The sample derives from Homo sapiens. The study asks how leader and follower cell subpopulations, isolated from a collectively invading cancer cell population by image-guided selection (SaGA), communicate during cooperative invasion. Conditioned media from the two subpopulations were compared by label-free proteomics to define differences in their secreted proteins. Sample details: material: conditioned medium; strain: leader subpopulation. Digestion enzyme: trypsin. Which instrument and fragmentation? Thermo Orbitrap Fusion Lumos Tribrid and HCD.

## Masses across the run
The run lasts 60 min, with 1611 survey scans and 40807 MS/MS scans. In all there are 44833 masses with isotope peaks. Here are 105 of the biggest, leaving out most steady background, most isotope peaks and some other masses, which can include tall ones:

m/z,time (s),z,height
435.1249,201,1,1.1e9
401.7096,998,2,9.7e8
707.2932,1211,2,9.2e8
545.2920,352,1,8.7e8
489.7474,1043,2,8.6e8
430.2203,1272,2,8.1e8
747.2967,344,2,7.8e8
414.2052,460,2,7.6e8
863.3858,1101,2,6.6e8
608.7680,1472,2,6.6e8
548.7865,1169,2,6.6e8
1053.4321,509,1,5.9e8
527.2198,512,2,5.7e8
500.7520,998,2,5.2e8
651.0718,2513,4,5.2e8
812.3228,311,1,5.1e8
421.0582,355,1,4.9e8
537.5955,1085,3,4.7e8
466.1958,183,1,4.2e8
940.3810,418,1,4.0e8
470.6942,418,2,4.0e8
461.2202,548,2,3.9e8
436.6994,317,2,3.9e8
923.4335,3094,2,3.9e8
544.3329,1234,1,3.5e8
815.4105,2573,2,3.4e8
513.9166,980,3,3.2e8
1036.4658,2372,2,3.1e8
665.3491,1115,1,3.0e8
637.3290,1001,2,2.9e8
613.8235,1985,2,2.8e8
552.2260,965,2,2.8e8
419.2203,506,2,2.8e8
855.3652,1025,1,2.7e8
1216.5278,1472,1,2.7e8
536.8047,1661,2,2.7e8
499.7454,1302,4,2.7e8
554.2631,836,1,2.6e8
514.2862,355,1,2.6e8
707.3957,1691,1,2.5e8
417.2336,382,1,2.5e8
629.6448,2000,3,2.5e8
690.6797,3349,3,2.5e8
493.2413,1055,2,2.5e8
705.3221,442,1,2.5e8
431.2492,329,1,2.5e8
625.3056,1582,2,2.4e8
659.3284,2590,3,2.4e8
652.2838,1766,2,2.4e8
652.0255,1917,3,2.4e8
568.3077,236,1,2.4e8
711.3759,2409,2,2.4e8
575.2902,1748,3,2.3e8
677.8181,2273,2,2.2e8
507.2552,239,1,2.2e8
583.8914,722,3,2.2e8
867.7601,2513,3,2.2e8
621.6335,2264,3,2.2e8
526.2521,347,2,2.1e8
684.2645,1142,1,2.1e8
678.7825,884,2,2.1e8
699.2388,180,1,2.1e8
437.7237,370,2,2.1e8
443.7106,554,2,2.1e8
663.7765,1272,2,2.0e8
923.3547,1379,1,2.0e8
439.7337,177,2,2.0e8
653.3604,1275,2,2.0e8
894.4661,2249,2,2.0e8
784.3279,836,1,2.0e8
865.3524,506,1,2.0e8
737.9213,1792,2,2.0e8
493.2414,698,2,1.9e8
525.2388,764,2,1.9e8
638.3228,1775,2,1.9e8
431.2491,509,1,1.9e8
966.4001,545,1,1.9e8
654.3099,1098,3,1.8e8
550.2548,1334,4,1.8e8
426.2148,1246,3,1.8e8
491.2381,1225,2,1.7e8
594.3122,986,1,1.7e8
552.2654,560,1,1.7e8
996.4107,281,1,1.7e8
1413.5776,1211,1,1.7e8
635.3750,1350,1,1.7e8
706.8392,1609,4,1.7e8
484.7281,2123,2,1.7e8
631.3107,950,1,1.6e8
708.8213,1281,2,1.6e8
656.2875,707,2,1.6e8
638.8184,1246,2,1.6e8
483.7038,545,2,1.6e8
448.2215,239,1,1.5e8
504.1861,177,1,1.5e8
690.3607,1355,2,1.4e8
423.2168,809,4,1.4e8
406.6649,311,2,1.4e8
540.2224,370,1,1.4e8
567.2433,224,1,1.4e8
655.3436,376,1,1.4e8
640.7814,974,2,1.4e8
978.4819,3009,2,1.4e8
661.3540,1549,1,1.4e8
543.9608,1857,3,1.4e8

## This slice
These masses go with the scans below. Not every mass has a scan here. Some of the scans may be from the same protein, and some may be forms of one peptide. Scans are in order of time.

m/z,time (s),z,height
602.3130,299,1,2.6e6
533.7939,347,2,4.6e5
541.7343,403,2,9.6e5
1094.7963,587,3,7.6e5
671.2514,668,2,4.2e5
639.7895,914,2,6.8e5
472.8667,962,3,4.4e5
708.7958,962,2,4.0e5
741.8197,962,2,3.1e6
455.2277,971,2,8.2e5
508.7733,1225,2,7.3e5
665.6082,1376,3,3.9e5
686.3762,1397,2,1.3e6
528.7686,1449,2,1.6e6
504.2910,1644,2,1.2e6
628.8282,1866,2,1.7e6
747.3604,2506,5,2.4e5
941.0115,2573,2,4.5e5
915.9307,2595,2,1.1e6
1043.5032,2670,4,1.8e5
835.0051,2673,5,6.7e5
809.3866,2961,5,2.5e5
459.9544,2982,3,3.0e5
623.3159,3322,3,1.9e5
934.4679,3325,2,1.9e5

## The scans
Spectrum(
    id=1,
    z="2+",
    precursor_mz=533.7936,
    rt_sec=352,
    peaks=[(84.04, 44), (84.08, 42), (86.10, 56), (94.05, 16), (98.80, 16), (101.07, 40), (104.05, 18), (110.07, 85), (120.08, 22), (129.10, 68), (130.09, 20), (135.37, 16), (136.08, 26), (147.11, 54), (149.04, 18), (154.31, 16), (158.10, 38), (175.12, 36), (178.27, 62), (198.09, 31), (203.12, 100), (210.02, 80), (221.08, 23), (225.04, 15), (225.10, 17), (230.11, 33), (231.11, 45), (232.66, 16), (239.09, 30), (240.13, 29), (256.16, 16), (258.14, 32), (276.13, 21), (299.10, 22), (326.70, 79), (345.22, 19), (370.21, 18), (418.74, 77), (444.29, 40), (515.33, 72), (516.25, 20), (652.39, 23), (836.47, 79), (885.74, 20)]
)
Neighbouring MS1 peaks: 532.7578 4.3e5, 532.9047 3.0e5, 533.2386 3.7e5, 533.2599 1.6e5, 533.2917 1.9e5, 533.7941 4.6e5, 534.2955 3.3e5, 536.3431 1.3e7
Annotation:
- y1, 175.12
- y3, 345.22
- y4, 444.29
- y5, 515.33
- y6, 652.39
- y6^2, 326.70
- y7^2, 370.21
- y8, 836.47
- y8^2, 418.74
- b2, 231.11
- a2, 203.12
- int SH, 225.10
- imm(M), 104.05
- imm(H), 110.07
Interpretation: MVPSHAVVAR
How sure: almost certain, 99%

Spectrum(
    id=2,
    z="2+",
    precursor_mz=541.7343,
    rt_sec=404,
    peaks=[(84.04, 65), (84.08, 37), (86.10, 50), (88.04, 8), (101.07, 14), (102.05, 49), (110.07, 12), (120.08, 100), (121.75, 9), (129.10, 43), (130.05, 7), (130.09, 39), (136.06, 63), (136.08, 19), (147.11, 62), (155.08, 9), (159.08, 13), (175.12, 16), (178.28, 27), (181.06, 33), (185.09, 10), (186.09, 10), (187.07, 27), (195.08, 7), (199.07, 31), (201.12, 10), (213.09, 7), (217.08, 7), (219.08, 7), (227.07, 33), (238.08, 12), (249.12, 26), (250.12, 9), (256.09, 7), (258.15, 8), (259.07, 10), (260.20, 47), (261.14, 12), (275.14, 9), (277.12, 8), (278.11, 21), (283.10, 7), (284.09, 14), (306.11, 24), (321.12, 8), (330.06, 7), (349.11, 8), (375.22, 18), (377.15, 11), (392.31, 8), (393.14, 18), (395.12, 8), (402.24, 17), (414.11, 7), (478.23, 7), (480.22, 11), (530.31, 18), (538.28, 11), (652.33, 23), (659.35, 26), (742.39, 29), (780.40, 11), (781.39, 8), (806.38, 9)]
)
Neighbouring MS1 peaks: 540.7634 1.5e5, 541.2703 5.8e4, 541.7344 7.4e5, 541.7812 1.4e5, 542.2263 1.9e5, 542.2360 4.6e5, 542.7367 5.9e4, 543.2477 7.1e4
Annotation:
- y1, 147.11
- y2, 260.20
- y3, 375.22
- y4, 538.28
- y5, 652.33
- y1-H2O, 129.10
- y1-NH3, 130.09
- b2-H2O, 227.07
- b3-H2O, 284.09
- a1, 102.05
- a2, 217.08
- int NYD, 393.14
- imm(E-H2O), 84.04
- imm(K-NH3), 84.08
- imm(L/I), 86.10
- imm(D), 88.04
- imm(Y), 136.08
Interpretation: EDGENYDIK
How sure: almost certain, 99%

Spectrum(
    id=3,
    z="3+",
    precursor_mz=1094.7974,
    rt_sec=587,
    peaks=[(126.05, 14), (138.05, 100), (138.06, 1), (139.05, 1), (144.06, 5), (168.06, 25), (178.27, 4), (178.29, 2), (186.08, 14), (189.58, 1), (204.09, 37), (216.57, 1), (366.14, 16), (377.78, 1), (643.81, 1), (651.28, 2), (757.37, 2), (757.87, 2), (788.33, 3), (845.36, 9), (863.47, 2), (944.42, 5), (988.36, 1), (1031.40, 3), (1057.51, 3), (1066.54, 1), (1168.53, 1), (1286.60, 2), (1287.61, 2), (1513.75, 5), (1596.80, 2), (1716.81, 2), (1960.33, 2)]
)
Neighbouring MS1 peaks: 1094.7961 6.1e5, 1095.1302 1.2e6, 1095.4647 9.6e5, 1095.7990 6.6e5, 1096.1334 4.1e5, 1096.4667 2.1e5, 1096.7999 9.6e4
Annotation:
- y6, 651.28
- y7, 788.33
- y8, 845.36
- y9, 944.42
- y10, 1057.51
- y12, 1286.60
- y12^2, 643.81
- b8, 863.47
- y11-NH3, 1168.53
- oxonium HexNAc fragment, 138.05
- oxonium HexNAc fragment, 144.06
- oxonium HexNAc-2H2O, 168.06
- oxonium HexNAc-H2O, 186.08
- oxonium HexNAc, 204.09
- oxonium HexHexNAc, 366.14
- Y0^2, 757.37
- Y0, 1513.75
- Y1, 1716.81
- Y0^2 isotope, 757.87
- y12 isotope, 1287.61
Interpretation: NITQIVGHSGC[+57.0215]EAK with an N-glycan of about 1769 Da, composition not settled
How sure: highly likely, 90%

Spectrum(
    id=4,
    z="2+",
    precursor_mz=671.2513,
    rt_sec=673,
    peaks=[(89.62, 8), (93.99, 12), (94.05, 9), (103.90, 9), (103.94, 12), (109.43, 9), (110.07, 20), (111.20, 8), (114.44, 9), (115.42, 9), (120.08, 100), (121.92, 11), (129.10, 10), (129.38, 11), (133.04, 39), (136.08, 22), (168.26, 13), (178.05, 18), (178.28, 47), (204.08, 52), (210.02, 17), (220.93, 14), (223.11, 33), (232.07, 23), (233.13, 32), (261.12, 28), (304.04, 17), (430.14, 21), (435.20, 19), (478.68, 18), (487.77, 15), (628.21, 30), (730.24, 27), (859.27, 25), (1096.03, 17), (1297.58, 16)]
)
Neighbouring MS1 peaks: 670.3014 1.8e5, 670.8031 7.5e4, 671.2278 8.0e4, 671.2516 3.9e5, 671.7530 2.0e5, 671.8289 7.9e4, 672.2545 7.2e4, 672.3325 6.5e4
Annotation:
- y2, 223.11
- b2, 232.07
- b6, 730.24
- b7, 859.27
- b7^2, 430.14
- a1, 133.04
- a2, 204.08
- int PY-CO, 233.13
- int PY, 261.12
- imm(H), 110.07
- imm(F), 120.08
- imm(Y), 136.08
Interpretation: C[+57.0215]AC[+57.0215]SNHEPYFG
How sure: about even, 60%
Next best: another sequence or form - about even, 40%

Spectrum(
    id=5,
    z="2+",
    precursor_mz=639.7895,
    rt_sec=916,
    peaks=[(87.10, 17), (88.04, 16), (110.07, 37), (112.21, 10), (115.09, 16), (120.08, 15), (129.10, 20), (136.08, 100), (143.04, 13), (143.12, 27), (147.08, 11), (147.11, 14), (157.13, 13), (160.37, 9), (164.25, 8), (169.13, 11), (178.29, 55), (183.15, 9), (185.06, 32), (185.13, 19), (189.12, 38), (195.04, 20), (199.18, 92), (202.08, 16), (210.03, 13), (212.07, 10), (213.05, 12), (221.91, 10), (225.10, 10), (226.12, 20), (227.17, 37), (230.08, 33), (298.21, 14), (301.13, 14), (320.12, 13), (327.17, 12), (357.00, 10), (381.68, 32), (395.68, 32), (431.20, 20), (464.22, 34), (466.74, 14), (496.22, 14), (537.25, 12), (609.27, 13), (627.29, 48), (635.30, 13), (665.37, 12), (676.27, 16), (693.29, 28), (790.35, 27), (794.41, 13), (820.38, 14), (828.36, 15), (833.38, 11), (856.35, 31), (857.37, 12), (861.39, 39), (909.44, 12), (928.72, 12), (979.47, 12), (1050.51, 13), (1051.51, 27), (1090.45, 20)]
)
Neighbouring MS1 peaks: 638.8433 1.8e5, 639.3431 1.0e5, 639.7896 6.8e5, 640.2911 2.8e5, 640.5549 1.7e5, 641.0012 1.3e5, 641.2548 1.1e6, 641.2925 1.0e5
Annotation:
- y2, 189.12
- b2, 230.08
- b6, 693.29
- b7, 856.35
- b9, 1090.45
- b2-H2O, 212.07
- b2-NH3, 213.05
- b6-NH3, 676.27
- a1, 88.04
- a2, 202.08
- a7, 828.36
- int PQTH, 464.22
- int PQTHY, 627.29
- int PQTHYY, 790.35
- imm(H), 110.07
- imm(Y), 136.08
Interpretation: DNPQTHYYAVA
How sure: about even, 50%
Next best: another sequence or form - about even, 50%

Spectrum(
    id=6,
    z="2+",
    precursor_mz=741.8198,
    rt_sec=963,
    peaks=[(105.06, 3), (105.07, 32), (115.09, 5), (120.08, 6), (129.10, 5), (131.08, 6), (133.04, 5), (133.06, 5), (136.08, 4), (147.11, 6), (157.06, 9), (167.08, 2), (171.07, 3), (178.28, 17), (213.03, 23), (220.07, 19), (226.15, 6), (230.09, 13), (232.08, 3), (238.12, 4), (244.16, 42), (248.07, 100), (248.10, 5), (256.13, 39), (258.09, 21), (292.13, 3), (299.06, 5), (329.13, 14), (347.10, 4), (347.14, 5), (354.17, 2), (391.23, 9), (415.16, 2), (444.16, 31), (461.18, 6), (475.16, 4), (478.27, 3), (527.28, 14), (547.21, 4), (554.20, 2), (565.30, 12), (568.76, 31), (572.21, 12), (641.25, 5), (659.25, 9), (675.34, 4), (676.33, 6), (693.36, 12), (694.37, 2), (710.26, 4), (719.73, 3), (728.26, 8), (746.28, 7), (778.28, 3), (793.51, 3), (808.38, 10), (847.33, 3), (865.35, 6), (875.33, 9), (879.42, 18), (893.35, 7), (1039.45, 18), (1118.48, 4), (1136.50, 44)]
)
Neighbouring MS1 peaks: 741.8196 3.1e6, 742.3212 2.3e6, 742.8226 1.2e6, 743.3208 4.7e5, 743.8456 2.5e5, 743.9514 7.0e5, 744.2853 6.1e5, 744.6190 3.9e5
Annotation:
- y1, 147.11
- y2, 244.16
- y3, 391.23
- y4, 478.27
- y5, 565.30
- y6, 693.36
- y7, 808.38
- y8, 879.42
- y9, 1039.45
- y10, 1136.50
- y10^2, 568.76
- b2, 248.07
- b3, 347.14
- y1-H2O, 129.10
- y2-H2O, 226.15
- y6-H2O, 675.34
- y6-NH3, 676.33
- y10-H2O, 1118.48
- b3-H2O, 329.13
- a2, 220.07
- int PC[+57.0215]-CO, 230.09
- int C[+57.0215]A, 232.08
- int PC[+57.0215], 258.09
- int C[+57.0215]AD, 347.10
- int PC[+57.0215]AD, 444.16
- int C[+57.0215]ADQ, 475.16
- int PC[+57.0215]ADQ, 572.21
- int PC[+57.0215]ADQS, 659.25
- imm(F), 120.08
- imm(C(cam)), 133.04
Interpretation: SC[+57.0215]VPC[+57.0215]ADQSSFPK
How sure: almost certain, 99%

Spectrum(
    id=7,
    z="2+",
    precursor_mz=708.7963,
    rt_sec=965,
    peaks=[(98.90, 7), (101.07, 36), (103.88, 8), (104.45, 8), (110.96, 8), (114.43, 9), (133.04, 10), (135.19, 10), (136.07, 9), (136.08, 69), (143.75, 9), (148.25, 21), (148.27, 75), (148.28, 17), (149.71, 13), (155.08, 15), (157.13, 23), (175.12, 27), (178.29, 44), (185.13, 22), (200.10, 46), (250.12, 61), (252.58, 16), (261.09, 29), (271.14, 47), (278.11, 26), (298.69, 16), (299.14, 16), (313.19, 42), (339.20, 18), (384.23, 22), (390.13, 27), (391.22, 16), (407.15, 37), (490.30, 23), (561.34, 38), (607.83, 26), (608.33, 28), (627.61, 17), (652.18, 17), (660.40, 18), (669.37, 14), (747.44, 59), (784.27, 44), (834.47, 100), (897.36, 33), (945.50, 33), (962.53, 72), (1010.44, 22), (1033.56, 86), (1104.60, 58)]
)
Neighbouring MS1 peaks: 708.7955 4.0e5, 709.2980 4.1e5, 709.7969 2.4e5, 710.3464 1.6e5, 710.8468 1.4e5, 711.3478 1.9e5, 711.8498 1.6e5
Annotation:
- y1, 175.12
- y6, 784.27
- y7, 897.36
- y8, 1010.44
- b2, 278.11
- b3, 407.15
- b2-NH3, 261.09
- b3-NH3, 390.13
- a2, 250.12
- imm(Y), 136.08
Interpretation: NYELLC[+119.0041]GDNTR
How sure: highly likely, 85%
Next best: another sequence or form - less likely, 15%

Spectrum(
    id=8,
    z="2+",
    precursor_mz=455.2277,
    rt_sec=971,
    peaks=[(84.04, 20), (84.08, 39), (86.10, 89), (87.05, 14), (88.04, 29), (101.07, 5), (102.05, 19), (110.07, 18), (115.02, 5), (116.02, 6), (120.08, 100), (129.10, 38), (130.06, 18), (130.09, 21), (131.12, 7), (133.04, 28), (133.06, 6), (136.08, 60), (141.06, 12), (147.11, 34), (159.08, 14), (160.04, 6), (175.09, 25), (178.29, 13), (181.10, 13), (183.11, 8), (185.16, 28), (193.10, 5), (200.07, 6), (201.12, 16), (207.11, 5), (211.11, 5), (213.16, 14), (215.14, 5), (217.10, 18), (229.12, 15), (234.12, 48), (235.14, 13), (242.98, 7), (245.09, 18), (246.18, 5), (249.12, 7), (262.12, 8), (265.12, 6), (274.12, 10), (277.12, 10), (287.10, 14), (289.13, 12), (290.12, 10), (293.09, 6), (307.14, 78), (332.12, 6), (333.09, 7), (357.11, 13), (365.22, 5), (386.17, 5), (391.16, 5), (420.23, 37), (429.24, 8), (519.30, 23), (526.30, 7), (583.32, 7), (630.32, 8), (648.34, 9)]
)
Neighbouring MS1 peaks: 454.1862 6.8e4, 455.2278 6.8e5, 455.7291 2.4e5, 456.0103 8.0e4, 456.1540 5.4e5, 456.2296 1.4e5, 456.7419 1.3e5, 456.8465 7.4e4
Annotation:
- y1, 147.11
- y2, 307.14
- y3, 420.23
- y4, 519.30
- y5, 648.34
- b2, 262.12
- b3, 391.16
- y1-H2O, 129.10
- y1-NH3, 130.09
- y2-H2O, 289.13
- y2-NH3, 290.12
- y5-H2O, 630.32
- b2-NH3, 245.09
- a1, 87.05
- a2, 234.12
- int VL-CO, 185.16
- int EV-CO, 201.12
- int EV-H2O, 211.11
- int VL, 213.16
- int EV, 229.12
- int FE-CO, 249.12
- int LC[+57.0215], 274.12
- int FE, 277.12
- imm(E-H2O), 84.04
- imm(K-NH3), 84.08
- imm(L/I), 86.10
- imm(E), 102.05
- imm(F), 120.08
- imm(C(cam)), 133.04
Interpretation: NFEVLC[+57.0215]K
How sure: almost certain, 98%

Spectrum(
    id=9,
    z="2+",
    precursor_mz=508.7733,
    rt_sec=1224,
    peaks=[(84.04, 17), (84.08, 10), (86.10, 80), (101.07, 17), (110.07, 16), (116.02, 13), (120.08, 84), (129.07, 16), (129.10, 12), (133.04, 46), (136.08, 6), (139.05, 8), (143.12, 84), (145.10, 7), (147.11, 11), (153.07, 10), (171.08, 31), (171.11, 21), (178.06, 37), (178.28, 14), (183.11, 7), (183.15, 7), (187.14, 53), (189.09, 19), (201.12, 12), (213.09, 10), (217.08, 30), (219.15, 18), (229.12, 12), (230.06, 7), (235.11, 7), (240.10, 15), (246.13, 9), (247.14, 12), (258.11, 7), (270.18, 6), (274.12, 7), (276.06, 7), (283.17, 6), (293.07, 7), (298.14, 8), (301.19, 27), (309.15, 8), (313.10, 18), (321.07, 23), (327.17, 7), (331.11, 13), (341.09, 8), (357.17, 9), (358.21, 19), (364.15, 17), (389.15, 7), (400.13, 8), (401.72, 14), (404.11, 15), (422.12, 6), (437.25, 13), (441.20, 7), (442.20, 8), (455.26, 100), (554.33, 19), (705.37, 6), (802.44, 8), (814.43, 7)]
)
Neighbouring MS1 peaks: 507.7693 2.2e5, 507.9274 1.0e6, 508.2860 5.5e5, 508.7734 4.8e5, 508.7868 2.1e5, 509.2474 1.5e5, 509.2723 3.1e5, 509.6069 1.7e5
Annotation:
- y1, 147.11
- y3, 301.19
- y4, 358.21
- y5, 455.26
- y6, 554.33
- b2, 217.08
- b3, 364.15
- y1-H2O, 129.10
- y3-H2O, 283.17
- a2, 189.09
- int PGPG, 309.15
- imm(K-NH3), 84.08
- imm(F), 120.08
Interpretation: TDFVVPGPGK
How sure: almost certain, 99%

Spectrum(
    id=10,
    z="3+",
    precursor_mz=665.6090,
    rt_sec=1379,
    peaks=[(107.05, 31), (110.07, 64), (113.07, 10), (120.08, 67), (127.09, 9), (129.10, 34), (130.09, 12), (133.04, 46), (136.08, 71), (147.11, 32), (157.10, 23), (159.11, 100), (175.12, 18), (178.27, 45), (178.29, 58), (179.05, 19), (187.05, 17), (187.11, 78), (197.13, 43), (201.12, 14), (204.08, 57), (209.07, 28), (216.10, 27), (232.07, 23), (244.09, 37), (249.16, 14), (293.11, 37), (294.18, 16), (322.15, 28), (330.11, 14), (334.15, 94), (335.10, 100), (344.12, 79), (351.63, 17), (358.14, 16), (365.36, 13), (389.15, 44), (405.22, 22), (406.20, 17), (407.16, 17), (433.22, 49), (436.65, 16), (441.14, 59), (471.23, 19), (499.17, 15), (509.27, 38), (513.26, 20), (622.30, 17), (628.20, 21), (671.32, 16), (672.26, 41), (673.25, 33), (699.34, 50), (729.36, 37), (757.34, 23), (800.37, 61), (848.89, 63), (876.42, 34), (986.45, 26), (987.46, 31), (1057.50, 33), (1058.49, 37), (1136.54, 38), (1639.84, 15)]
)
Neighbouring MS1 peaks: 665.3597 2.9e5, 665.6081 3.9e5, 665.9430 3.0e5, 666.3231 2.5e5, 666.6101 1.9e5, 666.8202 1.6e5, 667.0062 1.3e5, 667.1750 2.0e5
Annotation:
- y1, 147.11
- y2, 294.18
- y5, 509.27
- y7, 729.36
- y8, 876.42
- y10, 1136.54
- b2, 232.07
- y1-H2O, 129.10
- y1-NH3, 130.09
- y4-NH3, 405.22
- a1, 133.04
- a2, 204.08
- int SGA, 216.10
- int C[+57.0215]SNH, 499.17
- imm(H), 110.07
- imm(F), 120.08
- imm(Y), 136.08
Interpretation: C[+57.0215]AC[+57.0215]SNHEPYFGYSGAFK
How sure: highly likely, 90%

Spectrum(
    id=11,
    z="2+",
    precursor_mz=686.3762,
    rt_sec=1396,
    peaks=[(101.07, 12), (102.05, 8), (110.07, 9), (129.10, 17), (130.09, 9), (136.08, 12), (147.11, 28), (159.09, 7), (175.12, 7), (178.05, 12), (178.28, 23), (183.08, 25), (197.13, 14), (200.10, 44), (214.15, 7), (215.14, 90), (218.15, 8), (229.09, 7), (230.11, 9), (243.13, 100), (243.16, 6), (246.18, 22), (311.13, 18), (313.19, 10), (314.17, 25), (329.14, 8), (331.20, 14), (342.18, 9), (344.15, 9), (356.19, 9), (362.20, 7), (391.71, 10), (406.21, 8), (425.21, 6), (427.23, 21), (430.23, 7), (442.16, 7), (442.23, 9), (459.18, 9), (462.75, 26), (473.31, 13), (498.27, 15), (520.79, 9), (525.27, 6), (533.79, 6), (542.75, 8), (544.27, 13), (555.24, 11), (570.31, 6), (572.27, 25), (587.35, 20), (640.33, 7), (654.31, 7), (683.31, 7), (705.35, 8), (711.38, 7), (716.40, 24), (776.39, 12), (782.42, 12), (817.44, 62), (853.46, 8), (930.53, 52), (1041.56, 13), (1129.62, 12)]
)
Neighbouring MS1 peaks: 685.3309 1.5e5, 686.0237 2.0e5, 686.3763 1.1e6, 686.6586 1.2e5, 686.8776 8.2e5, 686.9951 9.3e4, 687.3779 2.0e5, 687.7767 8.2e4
Annotation:
- y1, 147.11
- y2, 246.18
- y4, 473.31
- y5, 587.35
- y6, 716.40
- y7, 817.44
- y8, 930.53
- y10, 1129.62
- b2, 243.13
- b3, 314.17
- b4, 442.23
- y1-H2O, 129.10
- y1-NH3, 130.09
- y9-NH3, 1041.56
- y9-H2O^2, 520.79
- a2, 215.14
- int AQ, 200.10
- int NN, 229.09
- int EAQ-H2O, 311.13
- int AQL, 313.19
- int EAQ, 329.14
- int NNI, 342.18
- int TENN, 459.18
- imm(Q), 101.07
- imm(E), 102.05
Interpretation: LEAQLTENNIVK
How sure: almost certain, 99%

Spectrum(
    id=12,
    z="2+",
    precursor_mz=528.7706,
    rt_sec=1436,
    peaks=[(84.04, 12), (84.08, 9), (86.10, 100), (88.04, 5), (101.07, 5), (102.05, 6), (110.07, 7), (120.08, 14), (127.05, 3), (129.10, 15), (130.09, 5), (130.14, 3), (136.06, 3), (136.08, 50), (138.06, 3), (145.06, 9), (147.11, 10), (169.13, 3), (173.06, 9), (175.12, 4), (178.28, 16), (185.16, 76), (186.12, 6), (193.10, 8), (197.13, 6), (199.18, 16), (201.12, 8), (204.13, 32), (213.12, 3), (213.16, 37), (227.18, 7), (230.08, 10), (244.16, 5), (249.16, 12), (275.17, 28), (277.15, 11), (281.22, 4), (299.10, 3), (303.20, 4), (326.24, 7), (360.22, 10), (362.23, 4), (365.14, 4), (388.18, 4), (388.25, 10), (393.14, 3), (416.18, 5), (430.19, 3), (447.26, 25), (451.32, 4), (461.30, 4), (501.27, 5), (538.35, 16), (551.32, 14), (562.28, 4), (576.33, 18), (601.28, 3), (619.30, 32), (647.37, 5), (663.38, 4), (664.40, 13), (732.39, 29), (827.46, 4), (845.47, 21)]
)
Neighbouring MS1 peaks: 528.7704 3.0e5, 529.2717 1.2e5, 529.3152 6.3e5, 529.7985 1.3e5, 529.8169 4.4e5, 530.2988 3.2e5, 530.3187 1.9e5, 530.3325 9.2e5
Annotation:
- y1, 147.11
- y2, 204.13
- y3, 275.17
- y4, 388.25
- y5, 551.32
- y6, 664.40
- y7, 827.46
- b2, 173.06
- b3, 230.08
- b4, 393.14
- y1-H2O, 129.10
- y1-NH3, 130.09
- y2-H2O, 186.12
- y6-NH3, 647.37
- a1, 88.04
- a2, 145.06
- a4, 365.14
- imm(K-NH3), 84.08
- imm(L/I), 86.10
- imm(Y), 136.08
Interpretation: DGGYLYIAGK
How sure: almost certain, 99%

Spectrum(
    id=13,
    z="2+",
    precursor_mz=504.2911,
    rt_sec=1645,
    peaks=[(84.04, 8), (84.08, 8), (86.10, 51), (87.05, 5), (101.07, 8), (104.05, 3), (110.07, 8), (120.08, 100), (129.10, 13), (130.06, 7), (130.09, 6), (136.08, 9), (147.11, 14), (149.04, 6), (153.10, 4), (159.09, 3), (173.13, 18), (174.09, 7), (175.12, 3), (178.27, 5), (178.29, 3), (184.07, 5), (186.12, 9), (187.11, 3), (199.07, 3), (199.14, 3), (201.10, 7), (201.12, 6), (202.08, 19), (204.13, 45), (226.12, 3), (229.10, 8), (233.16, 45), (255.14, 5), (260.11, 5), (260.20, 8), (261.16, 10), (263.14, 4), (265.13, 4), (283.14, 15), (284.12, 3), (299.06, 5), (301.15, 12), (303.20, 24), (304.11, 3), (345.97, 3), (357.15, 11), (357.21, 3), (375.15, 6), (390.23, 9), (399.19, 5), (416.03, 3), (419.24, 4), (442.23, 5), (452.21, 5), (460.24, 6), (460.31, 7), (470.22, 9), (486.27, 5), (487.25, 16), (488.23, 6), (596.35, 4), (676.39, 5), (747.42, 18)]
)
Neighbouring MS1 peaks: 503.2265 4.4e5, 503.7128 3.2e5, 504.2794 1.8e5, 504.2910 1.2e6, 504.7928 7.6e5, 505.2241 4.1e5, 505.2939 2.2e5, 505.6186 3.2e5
Annotation:
- y1, 147.11
- y2, 260.20
- y4, 460.31
- y6, 676.39
- y7, 747.42
- b2, 261.16
- y1-H2O, 129.10
- y1-NH3, 130.09
- a2, 233.16
- int SES, 304.11
- int ASES, 375.15
- imm(E-H2O), 84.04
- imm(K-NH3), 84.08
- imm(L/I), 86.10
- imm(F), 120.08
Interpretation: FLASESLIK
How sure: highly likely, 85%
Next best: another sequence or form - less likely, 15%

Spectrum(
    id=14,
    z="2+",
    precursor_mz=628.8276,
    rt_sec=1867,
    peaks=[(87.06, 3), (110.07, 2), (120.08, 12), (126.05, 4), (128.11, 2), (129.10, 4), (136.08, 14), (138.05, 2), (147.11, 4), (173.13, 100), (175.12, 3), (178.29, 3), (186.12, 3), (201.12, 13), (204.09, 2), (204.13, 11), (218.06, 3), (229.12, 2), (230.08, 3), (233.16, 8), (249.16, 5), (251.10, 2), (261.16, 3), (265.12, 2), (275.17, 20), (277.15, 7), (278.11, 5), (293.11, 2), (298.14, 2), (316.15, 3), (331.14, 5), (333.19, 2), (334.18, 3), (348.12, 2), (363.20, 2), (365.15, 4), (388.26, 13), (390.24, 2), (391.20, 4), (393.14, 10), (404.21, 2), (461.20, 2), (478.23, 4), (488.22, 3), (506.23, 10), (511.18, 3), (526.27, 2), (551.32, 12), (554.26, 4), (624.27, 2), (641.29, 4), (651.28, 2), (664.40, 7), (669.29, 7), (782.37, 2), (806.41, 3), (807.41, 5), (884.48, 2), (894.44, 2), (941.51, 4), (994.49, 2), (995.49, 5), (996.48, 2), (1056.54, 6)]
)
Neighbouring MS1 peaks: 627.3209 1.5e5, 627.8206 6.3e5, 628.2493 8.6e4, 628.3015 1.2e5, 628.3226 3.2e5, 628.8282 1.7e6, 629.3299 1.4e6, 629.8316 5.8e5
Compared with scan 12, the neutral mass is about 200.11 Da heavier. Shared peaks include scan 12's y1, y2, y3, y4, y5 and y6.
Annotation:
- y1, 147.11
- y2, 204.13
- y3, 275.17
- y4, 388.26
- y5, 551.32
- y6, 664.40
- y8, 884.48
- y9, 941.51
- y10, 1056.54
- b2, 201.12
- b3, 316.15
- y1-H2O, 129.10
- y2-H2O, 186.12
- b3-H2O, 298.14
- a2, 173.13
- int LD, 229.12
- int DGG, 230.08
- int YL-CO, 249.16
- int YL, 277.15
- int GGY, 278.11
- int GYL, 334.18
- int LYI, 390.24
- int GGYL, 391.20
- int DGGY, 393.14
- imm(Y), 136.08
Interpretation: SLDGGYLYIAGK
How sure: almost certain, 99%

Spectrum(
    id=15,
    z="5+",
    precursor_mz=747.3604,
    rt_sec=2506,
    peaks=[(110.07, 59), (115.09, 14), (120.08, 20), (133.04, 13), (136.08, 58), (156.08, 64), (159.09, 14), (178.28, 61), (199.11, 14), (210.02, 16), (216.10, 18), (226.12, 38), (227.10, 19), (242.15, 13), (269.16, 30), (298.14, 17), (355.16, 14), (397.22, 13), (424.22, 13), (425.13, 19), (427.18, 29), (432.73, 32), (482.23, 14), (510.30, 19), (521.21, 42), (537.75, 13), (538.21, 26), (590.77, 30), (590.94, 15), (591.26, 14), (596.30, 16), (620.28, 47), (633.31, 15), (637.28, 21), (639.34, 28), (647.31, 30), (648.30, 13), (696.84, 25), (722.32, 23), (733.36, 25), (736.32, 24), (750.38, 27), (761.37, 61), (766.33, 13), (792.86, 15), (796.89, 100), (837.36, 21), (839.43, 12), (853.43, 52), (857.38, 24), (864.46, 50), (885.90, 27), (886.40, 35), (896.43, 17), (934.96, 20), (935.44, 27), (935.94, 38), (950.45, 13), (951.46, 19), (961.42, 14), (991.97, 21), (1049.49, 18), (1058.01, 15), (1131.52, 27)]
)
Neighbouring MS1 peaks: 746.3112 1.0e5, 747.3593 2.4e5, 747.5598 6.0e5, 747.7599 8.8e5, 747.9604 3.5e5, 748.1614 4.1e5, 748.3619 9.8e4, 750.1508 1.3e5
Annotation:
- y1, 156.08
- y2, 269.16
- y3, 397.22
- y4, 510.30
- y5, 639.34
- y7, 864.46
- y7^2, 432.73
- b2, 216.10
- b8, 961.42
- b9^2, 537.75
- b12^2, 736.32
- b13^2, 792.86
- b14^2, 857.38
- b15^2, 885.90
- b15^3, 590.94
- b16^2, 935.44
- b17^2, 991.97
- y6-NH3, 750.38
- y7-NH3^2, 424.22
- y11-NH3^2, 633.31
- b3-NH3, 298.14
- int PQE, 355.16
- int PEAE, 427.18
- imm(H), 110.07
- b15^2 isotope, 886.40
- b16^2 isotope, 935.94
Interpretation: NTVHDQEHIMEHLEGVINKPEAEMSPQELQLH
How sure: highly likely, 90%

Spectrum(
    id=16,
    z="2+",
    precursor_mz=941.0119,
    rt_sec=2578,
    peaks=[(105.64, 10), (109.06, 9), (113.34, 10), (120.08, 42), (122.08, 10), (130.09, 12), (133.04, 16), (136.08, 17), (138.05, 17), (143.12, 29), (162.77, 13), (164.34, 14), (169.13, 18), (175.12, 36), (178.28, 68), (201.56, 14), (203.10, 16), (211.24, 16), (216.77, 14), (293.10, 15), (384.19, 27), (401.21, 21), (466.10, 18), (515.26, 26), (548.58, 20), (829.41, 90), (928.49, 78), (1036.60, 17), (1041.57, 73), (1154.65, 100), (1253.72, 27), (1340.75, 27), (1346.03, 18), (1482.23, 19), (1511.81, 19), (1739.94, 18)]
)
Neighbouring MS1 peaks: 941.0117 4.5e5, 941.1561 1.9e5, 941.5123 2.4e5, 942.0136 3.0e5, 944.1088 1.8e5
Annotation:
- y1, 175.12
- y3, 401.21
- y4, 515.26
- y7, 829.41
- y8, 928.49
- y9, 1041.57
- y10, 1154.65
- y11, 1253.72
- y12, 1340.75
- y14, 1511.81
- y3-NH3, 384.19
- a2, 143.12
Interpretation: GLAGAGNSVLLVSNLNPER
How sure: almost certain, 99%

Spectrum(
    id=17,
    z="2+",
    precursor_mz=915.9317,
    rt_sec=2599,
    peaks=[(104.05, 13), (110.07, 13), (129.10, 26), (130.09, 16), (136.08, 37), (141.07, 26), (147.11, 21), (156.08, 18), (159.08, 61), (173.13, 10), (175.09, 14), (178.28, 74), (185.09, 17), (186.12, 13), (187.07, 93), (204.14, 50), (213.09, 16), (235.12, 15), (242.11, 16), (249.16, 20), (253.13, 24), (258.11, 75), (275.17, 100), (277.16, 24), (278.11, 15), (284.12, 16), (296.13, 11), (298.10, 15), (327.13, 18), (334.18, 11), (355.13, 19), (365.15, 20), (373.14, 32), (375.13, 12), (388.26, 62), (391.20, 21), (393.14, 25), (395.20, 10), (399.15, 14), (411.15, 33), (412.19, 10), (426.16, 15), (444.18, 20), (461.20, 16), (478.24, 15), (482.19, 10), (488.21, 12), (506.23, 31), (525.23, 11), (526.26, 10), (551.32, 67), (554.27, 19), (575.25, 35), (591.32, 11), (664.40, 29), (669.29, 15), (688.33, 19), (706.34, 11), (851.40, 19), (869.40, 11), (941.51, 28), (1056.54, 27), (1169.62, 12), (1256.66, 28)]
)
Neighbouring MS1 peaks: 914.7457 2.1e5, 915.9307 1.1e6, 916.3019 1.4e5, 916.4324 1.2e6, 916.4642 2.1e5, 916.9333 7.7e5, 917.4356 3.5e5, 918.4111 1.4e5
Relative to scan 14, this peptide measures about 574.21 Da heavier. Recurring here: scan 14's y1, y2, y3, y4, y5, y6, y9 and y10.
Annotation:
- y1, 147.11
- y2, 204.14
- y3, 275.17
- y4, 388.26
- y5, 551.32
- y6, 664.40
- y9, 941.51
- y10, 1056.54
- y11, 1169.62
- y12, 1256.66
- b2, 187.07
- b3, 258.11
- b4, 373.14
- b5, 444.18
- y1-H2O, 129.10
- y1-NH3, 130.09
- y2-H2O, 186.12
- b4-H2O, 355.13
- b5-H2O, 426.16
- a2, 159.08
- int YL-CO, 249.16
- int YL, 277.16
- int GGY, 278.11
- int GYL, 334.18
- int GGYL, 391.20
- int DGGY, 393.14
- imm(M), 104.05
- imm(Y), 136.08
Interpretation: GEADAMSLDGGYLYIAGK
How sure: almost certain, 99%

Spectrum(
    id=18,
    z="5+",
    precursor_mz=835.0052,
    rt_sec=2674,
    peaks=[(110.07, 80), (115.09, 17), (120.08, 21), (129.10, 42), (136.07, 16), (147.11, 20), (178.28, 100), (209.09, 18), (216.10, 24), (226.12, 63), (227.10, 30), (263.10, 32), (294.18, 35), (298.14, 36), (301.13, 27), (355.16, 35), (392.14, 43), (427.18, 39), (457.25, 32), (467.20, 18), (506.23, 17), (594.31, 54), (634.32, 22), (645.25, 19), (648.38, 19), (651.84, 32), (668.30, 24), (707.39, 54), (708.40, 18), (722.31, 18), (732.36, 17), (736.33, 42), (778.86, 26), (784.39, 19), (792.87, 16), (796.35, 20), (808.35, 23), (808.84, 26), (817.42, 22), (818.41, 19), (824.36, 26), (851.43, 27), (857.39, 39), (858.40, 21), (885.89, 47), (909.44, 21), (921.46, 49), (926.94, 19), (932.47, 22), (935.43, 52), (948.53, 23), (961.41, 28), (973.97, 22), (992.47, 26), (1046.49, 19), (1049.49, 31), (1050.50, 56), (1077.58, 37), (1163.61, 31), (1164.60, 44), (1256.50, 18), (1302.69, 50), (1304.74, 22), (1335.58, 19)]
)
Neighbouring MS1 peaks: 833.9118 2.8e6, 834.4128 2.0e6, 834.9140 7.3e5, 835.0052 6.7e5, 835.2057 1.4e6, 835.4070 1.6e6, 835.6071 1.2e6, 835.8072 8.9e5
Compared with scan 15, this peptide measures about 438.22 Da heavier. Shared peaks include that scan's b2, b8, b12^2, b13^2, b14^2, b15^2 and b16^2. Shifted by that mass: scan 15's y1 to 594.31 (y4 here), y2 to 707.39 (y5 here), y4 to 948.53 (y7 here), y5 to 1077.58 (y8 here), y7 to 1302.69 (y10 here).
Annotation:
- y1, 147.11
- y2, 294.18
- y3, 457.25
- y4, 594.31
- y5, 707.39
- y7, 948.53
- y8, 1077.58
- y10, 1302.69
- y10^2, 651.84
- y16^2, 973.97
- b2, 216.10
- b7, 824.36
- b8, 961.41
- b12^2, 736.33
- b13^2, 792.87
- b14^2, 857.39
- b15^2, 885.89
- b16^2, 935.43
- y1-H2O, 129.10
- b3-NH3, 298.14
- int PE-H2O, 209.09
- int PQ, 226.12
- int PE, 227.10
- int HY, 301.13
- int PQE, 355.16
- int PEAE, 427.18
- imm(H), 110.07
- imm(F), 120.08
- imm(Y), 136.07
Interpretation: NTVHDQEHIMEHLEGVINKPEAEMSPQELQLHYFK
How sure: almost certain, 99%

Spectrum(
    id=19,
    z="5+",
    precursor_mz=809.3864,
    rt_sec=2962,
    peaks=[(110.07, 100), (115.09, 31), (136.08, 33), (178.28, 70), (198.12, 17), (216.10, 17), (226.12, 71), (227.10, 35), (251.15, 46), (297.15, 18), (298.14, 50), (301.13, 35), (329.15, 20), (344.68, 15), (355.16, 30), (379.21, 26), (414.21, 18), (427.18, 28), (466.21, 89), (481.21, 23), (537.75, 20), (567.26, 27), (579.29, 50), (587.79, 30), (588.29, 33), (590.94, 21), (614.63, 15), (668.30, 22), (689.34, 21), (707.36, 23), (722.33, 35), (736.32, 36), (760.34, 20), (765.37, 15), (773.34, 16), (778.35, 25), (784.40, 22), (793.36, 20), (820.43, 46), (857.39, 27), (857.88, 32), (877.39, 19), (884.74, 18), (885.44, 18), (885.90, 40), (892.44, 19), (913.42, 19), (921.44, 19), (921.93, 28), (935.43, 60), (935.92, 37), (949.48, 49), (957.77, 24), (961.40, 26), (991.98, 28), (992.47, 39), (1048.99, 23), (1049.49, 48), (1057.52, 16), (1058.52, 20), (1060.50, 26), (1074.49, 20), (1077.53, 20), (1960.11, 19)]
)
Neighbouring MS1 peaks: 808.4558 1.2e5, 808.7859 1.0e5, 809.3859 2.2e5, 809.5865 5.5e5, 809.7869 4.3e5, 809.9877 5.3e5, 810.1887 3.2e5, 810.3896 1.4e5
Relative to scan 18, the neutral mass is about 128.09 Da lighter. Recurring here: scan 18's b2, b8, b12^2, b14^2, b15^2 and b16^2. Moved by the same mass: scan 18's y3 to 329.15 (y2 here), y4 to 466.21 (y3 here), y5 to 579.29 (y4 here), y7 to 820.43 (y6 here), y8 to 949.48 (y7 here).
Annotation:
- y2, 329.15
- y3, 466.21
- y4, 579.29
- y5, 707.36
- y6, 820.43
- y7, 949.48
- y8, 1077.53
- y9^2, 587.79
- b2, 216.10
- b5, 567.26
- b8, 961.40
- b8^2, 481.21
- b9, 1074.49
- b9^2, 537.75
- b12^2, 736.32
- b14^2, 857.39
- b15^2, 885.90
- b15^3, 590.94
- b16^2, 935.43
- b17^2, 991.98
- b18^2, 1048.99
- y8-NH3, 1060.50
- b3-H2O, 297.15
- b3-NH3, 298.14
- b15-NH3^2, 877.39
- int PQ-CO, 198.12
- int PQ, 226.12
- int PE, 227.10
- int HI, 251.15
- int HY, 301.13
- int PQE, 355.16
- int QLH, 379.21
- int LHY, 414.21
- int PEAE, 427.18
- imm(H), 110.07
- imm(Y), 136.08
- y9^2 isotope, 588.29
- b18^2 isotope, 1049.49
Interpretation: NTVHDQEHIMEHLEGVINKPEAEMSPQELQLHYF
How sure: almost certain, 99%

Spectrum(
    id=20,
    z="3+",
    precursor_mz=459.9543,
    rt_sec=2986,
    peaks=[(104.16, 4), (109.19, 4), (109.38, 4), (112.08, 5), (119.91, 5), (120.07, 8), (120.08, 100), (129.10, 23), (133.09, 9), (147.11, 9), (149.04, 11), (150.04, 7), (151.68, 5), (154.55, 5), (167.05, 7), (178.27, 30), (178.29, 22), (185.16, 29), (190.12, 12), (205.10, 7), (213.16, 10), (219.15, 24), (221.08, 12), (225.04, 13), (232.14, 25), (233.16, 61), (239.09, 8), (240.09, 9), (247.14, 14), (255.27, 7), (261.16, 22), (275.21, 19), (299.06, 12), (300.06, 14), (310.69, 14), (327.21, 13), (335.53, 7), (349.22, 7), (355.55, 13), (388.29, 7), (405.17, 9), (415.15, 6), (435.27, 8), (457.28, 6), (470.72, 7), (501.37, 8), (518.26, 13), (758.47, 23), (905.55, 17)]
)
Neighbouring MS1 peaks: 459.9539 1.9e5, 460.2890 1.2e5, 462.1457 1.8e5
Annotation:
- y1, 147.11
- y2, 275.21
- y3, 388.29
- y4, 501.37
- y7, 758.47
- y8, 905.55
- b2, 261.16
- y1-H2O, 129.10
- a2, 233.16
- int FGAE, 405.17
- imm(F), 120.08
Interpretation: LFVLFGAEILKK
How sure: almost certain, 99%

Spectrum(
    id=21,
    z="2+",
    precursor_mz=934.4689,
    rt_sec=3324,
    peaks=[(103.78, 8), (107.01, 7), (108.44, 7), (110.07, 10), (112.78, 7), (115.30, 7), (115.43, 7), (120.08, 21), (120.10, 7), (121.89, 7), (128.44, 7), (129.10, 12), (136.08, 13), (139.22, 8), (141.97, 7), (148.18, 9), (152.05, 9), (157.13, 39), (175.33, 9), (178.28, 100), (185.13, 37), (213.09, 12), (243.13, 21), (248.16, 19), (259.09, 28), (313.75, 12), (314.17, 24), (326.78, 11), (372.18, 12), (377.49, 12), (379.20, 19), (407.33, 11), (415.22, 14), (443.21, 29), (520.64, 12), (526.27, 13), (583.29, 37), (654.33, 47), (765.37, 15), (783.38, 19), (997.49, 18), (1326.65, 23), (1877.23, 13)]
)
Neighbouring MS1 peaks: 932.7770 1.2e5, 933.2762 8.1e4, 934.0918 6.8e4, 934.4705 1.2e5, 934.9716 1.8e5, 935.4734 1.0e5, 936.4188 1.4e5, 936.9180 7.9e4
Annotation:
- y2, 248.16
- y3, 379.20
- y4, 526.27
- y5, 583.29
- y6, 654.33
- y7, 783.38
- y9, 997.49
- y12, 1326.65
- b2, 185.13
- b3, 314.17
- b4, 443.21
- y1-H2O, 129.10
- y7-H2O, 765.37
- a2, 157.13
- a4, 415.22
- int LE, 243.13
- int EE, 259.09
- int LEE, 372.18
- imm(F), 120.08
Interpretation: ALEEVSIETIEAGFMTK
How sure: almost certain, 99%

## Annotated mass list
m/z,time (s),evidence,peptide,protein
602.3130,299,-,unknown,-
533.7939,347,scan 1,MVPSHAVVAR,"TF of Bos taurus, a contaminant"
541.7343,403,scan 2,EDGENYDIK,TBCA
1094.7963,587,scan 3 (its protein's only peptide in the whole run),NITQIVGHSGC[+57.0215]EAK plus an N-glycan near 1769 Da; its composition is open,NBL1 (rests on one peptide)
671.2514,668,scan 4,C[+57.0215]AC[+57.0215]SNHEPYFG (uncertain),"TF of Bos taurus, a contaminant, if the peptide is right"
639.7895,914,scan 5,DNPQTHYYAVA (only a guess),"TF of Bos taurus, a contaminant, if the peptide is right"
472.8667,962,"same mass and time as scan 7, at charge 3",NYELLC[+119.0041]GDNTR,"TF of Bos taurus, a contaminant"
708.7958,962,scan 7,NYELLC[+119.0041]GDNTR,"TF of Bos taurus, a contaminant"
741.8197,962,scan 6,SC[+57.0215]VPC[+57.0215]ADQSSFPK,"TF of Bos taurus, a contaminant"
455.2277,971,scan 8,NFEVLC[+57.0215]K,"TF of Bos taurus, a contaminant"
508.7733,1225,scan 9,TDFVVPGPGK,IDH1
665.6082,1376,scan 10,C[+57.0215]AC[+57.0215]SNHEPYFGYSGAFK,"TF of Bos taurus, a contaminant"
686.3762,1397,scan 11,LEAQLTENNIVK,PFDN6
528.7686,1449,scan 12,DGGYLYIAGK,"TF of Bos taurus, a contaminant"
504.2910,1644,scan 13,FLASESLIK,RPL10A
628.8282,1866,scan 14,SLDGGYLYIAGK,"TF of Bos taurus, a contaminant"
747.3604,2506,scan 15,NTVHDQEHIMEHLEGVINKPEAEMSPQELQLH,MCFD2
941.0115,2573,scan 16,GLAGAGNSVLLVSNLNPER,PTBP1
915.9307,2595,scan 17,GEADAMSLDGGYLYIAGK,"TF of Bos taurus, a contaminant"
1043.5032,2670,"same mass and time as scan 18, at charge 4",NTVHDQEHIMEHLEGVINKPEAEMSPQELQLHYFK,MCFD2
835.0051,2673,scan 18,NTVHDQEHIMEHLEGVINKPEAEMSPQELQLHYFK,MCFD2
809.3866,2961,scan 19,NTVHDQEHIMEHLEGVINKPEAEMSPQELQLHYF,MCFD2
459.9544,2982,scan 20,LFVLFGAEILKK,TALDO1
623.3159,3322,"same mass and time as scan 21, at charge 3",ALEEVSIETIEAGFMTK,IDH1
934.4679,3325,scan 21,ALEEVSIETIEAGFMTK,IDH1

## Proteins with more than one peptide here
- Scans 1, 6, 7, 8, 10, 12, 14 and 17: 8 peptides of Serotransferrin (TF, Q29443, Bos taurus), a common contaminant. These scans cover residues 175-187, 200-216, 245-255, 268-277, 406-423 and 584-590 of its 704 residues. Scans 4 and 5 may belong here too.
- Scans 9 and 21: 2 peptides of Isocitrate dehydrogenase [NADP] cytoplasmic (IDH1, O75874). These scans cover residues 142-151 and 358-374 of its 414 residues.
- Scans 15, 18 and 19: 3 peptides of Multiple coagulation factor deficiency protein 2 (MCFD2, Q8NI22). These scans cover residues 44-78 of its 146 residues.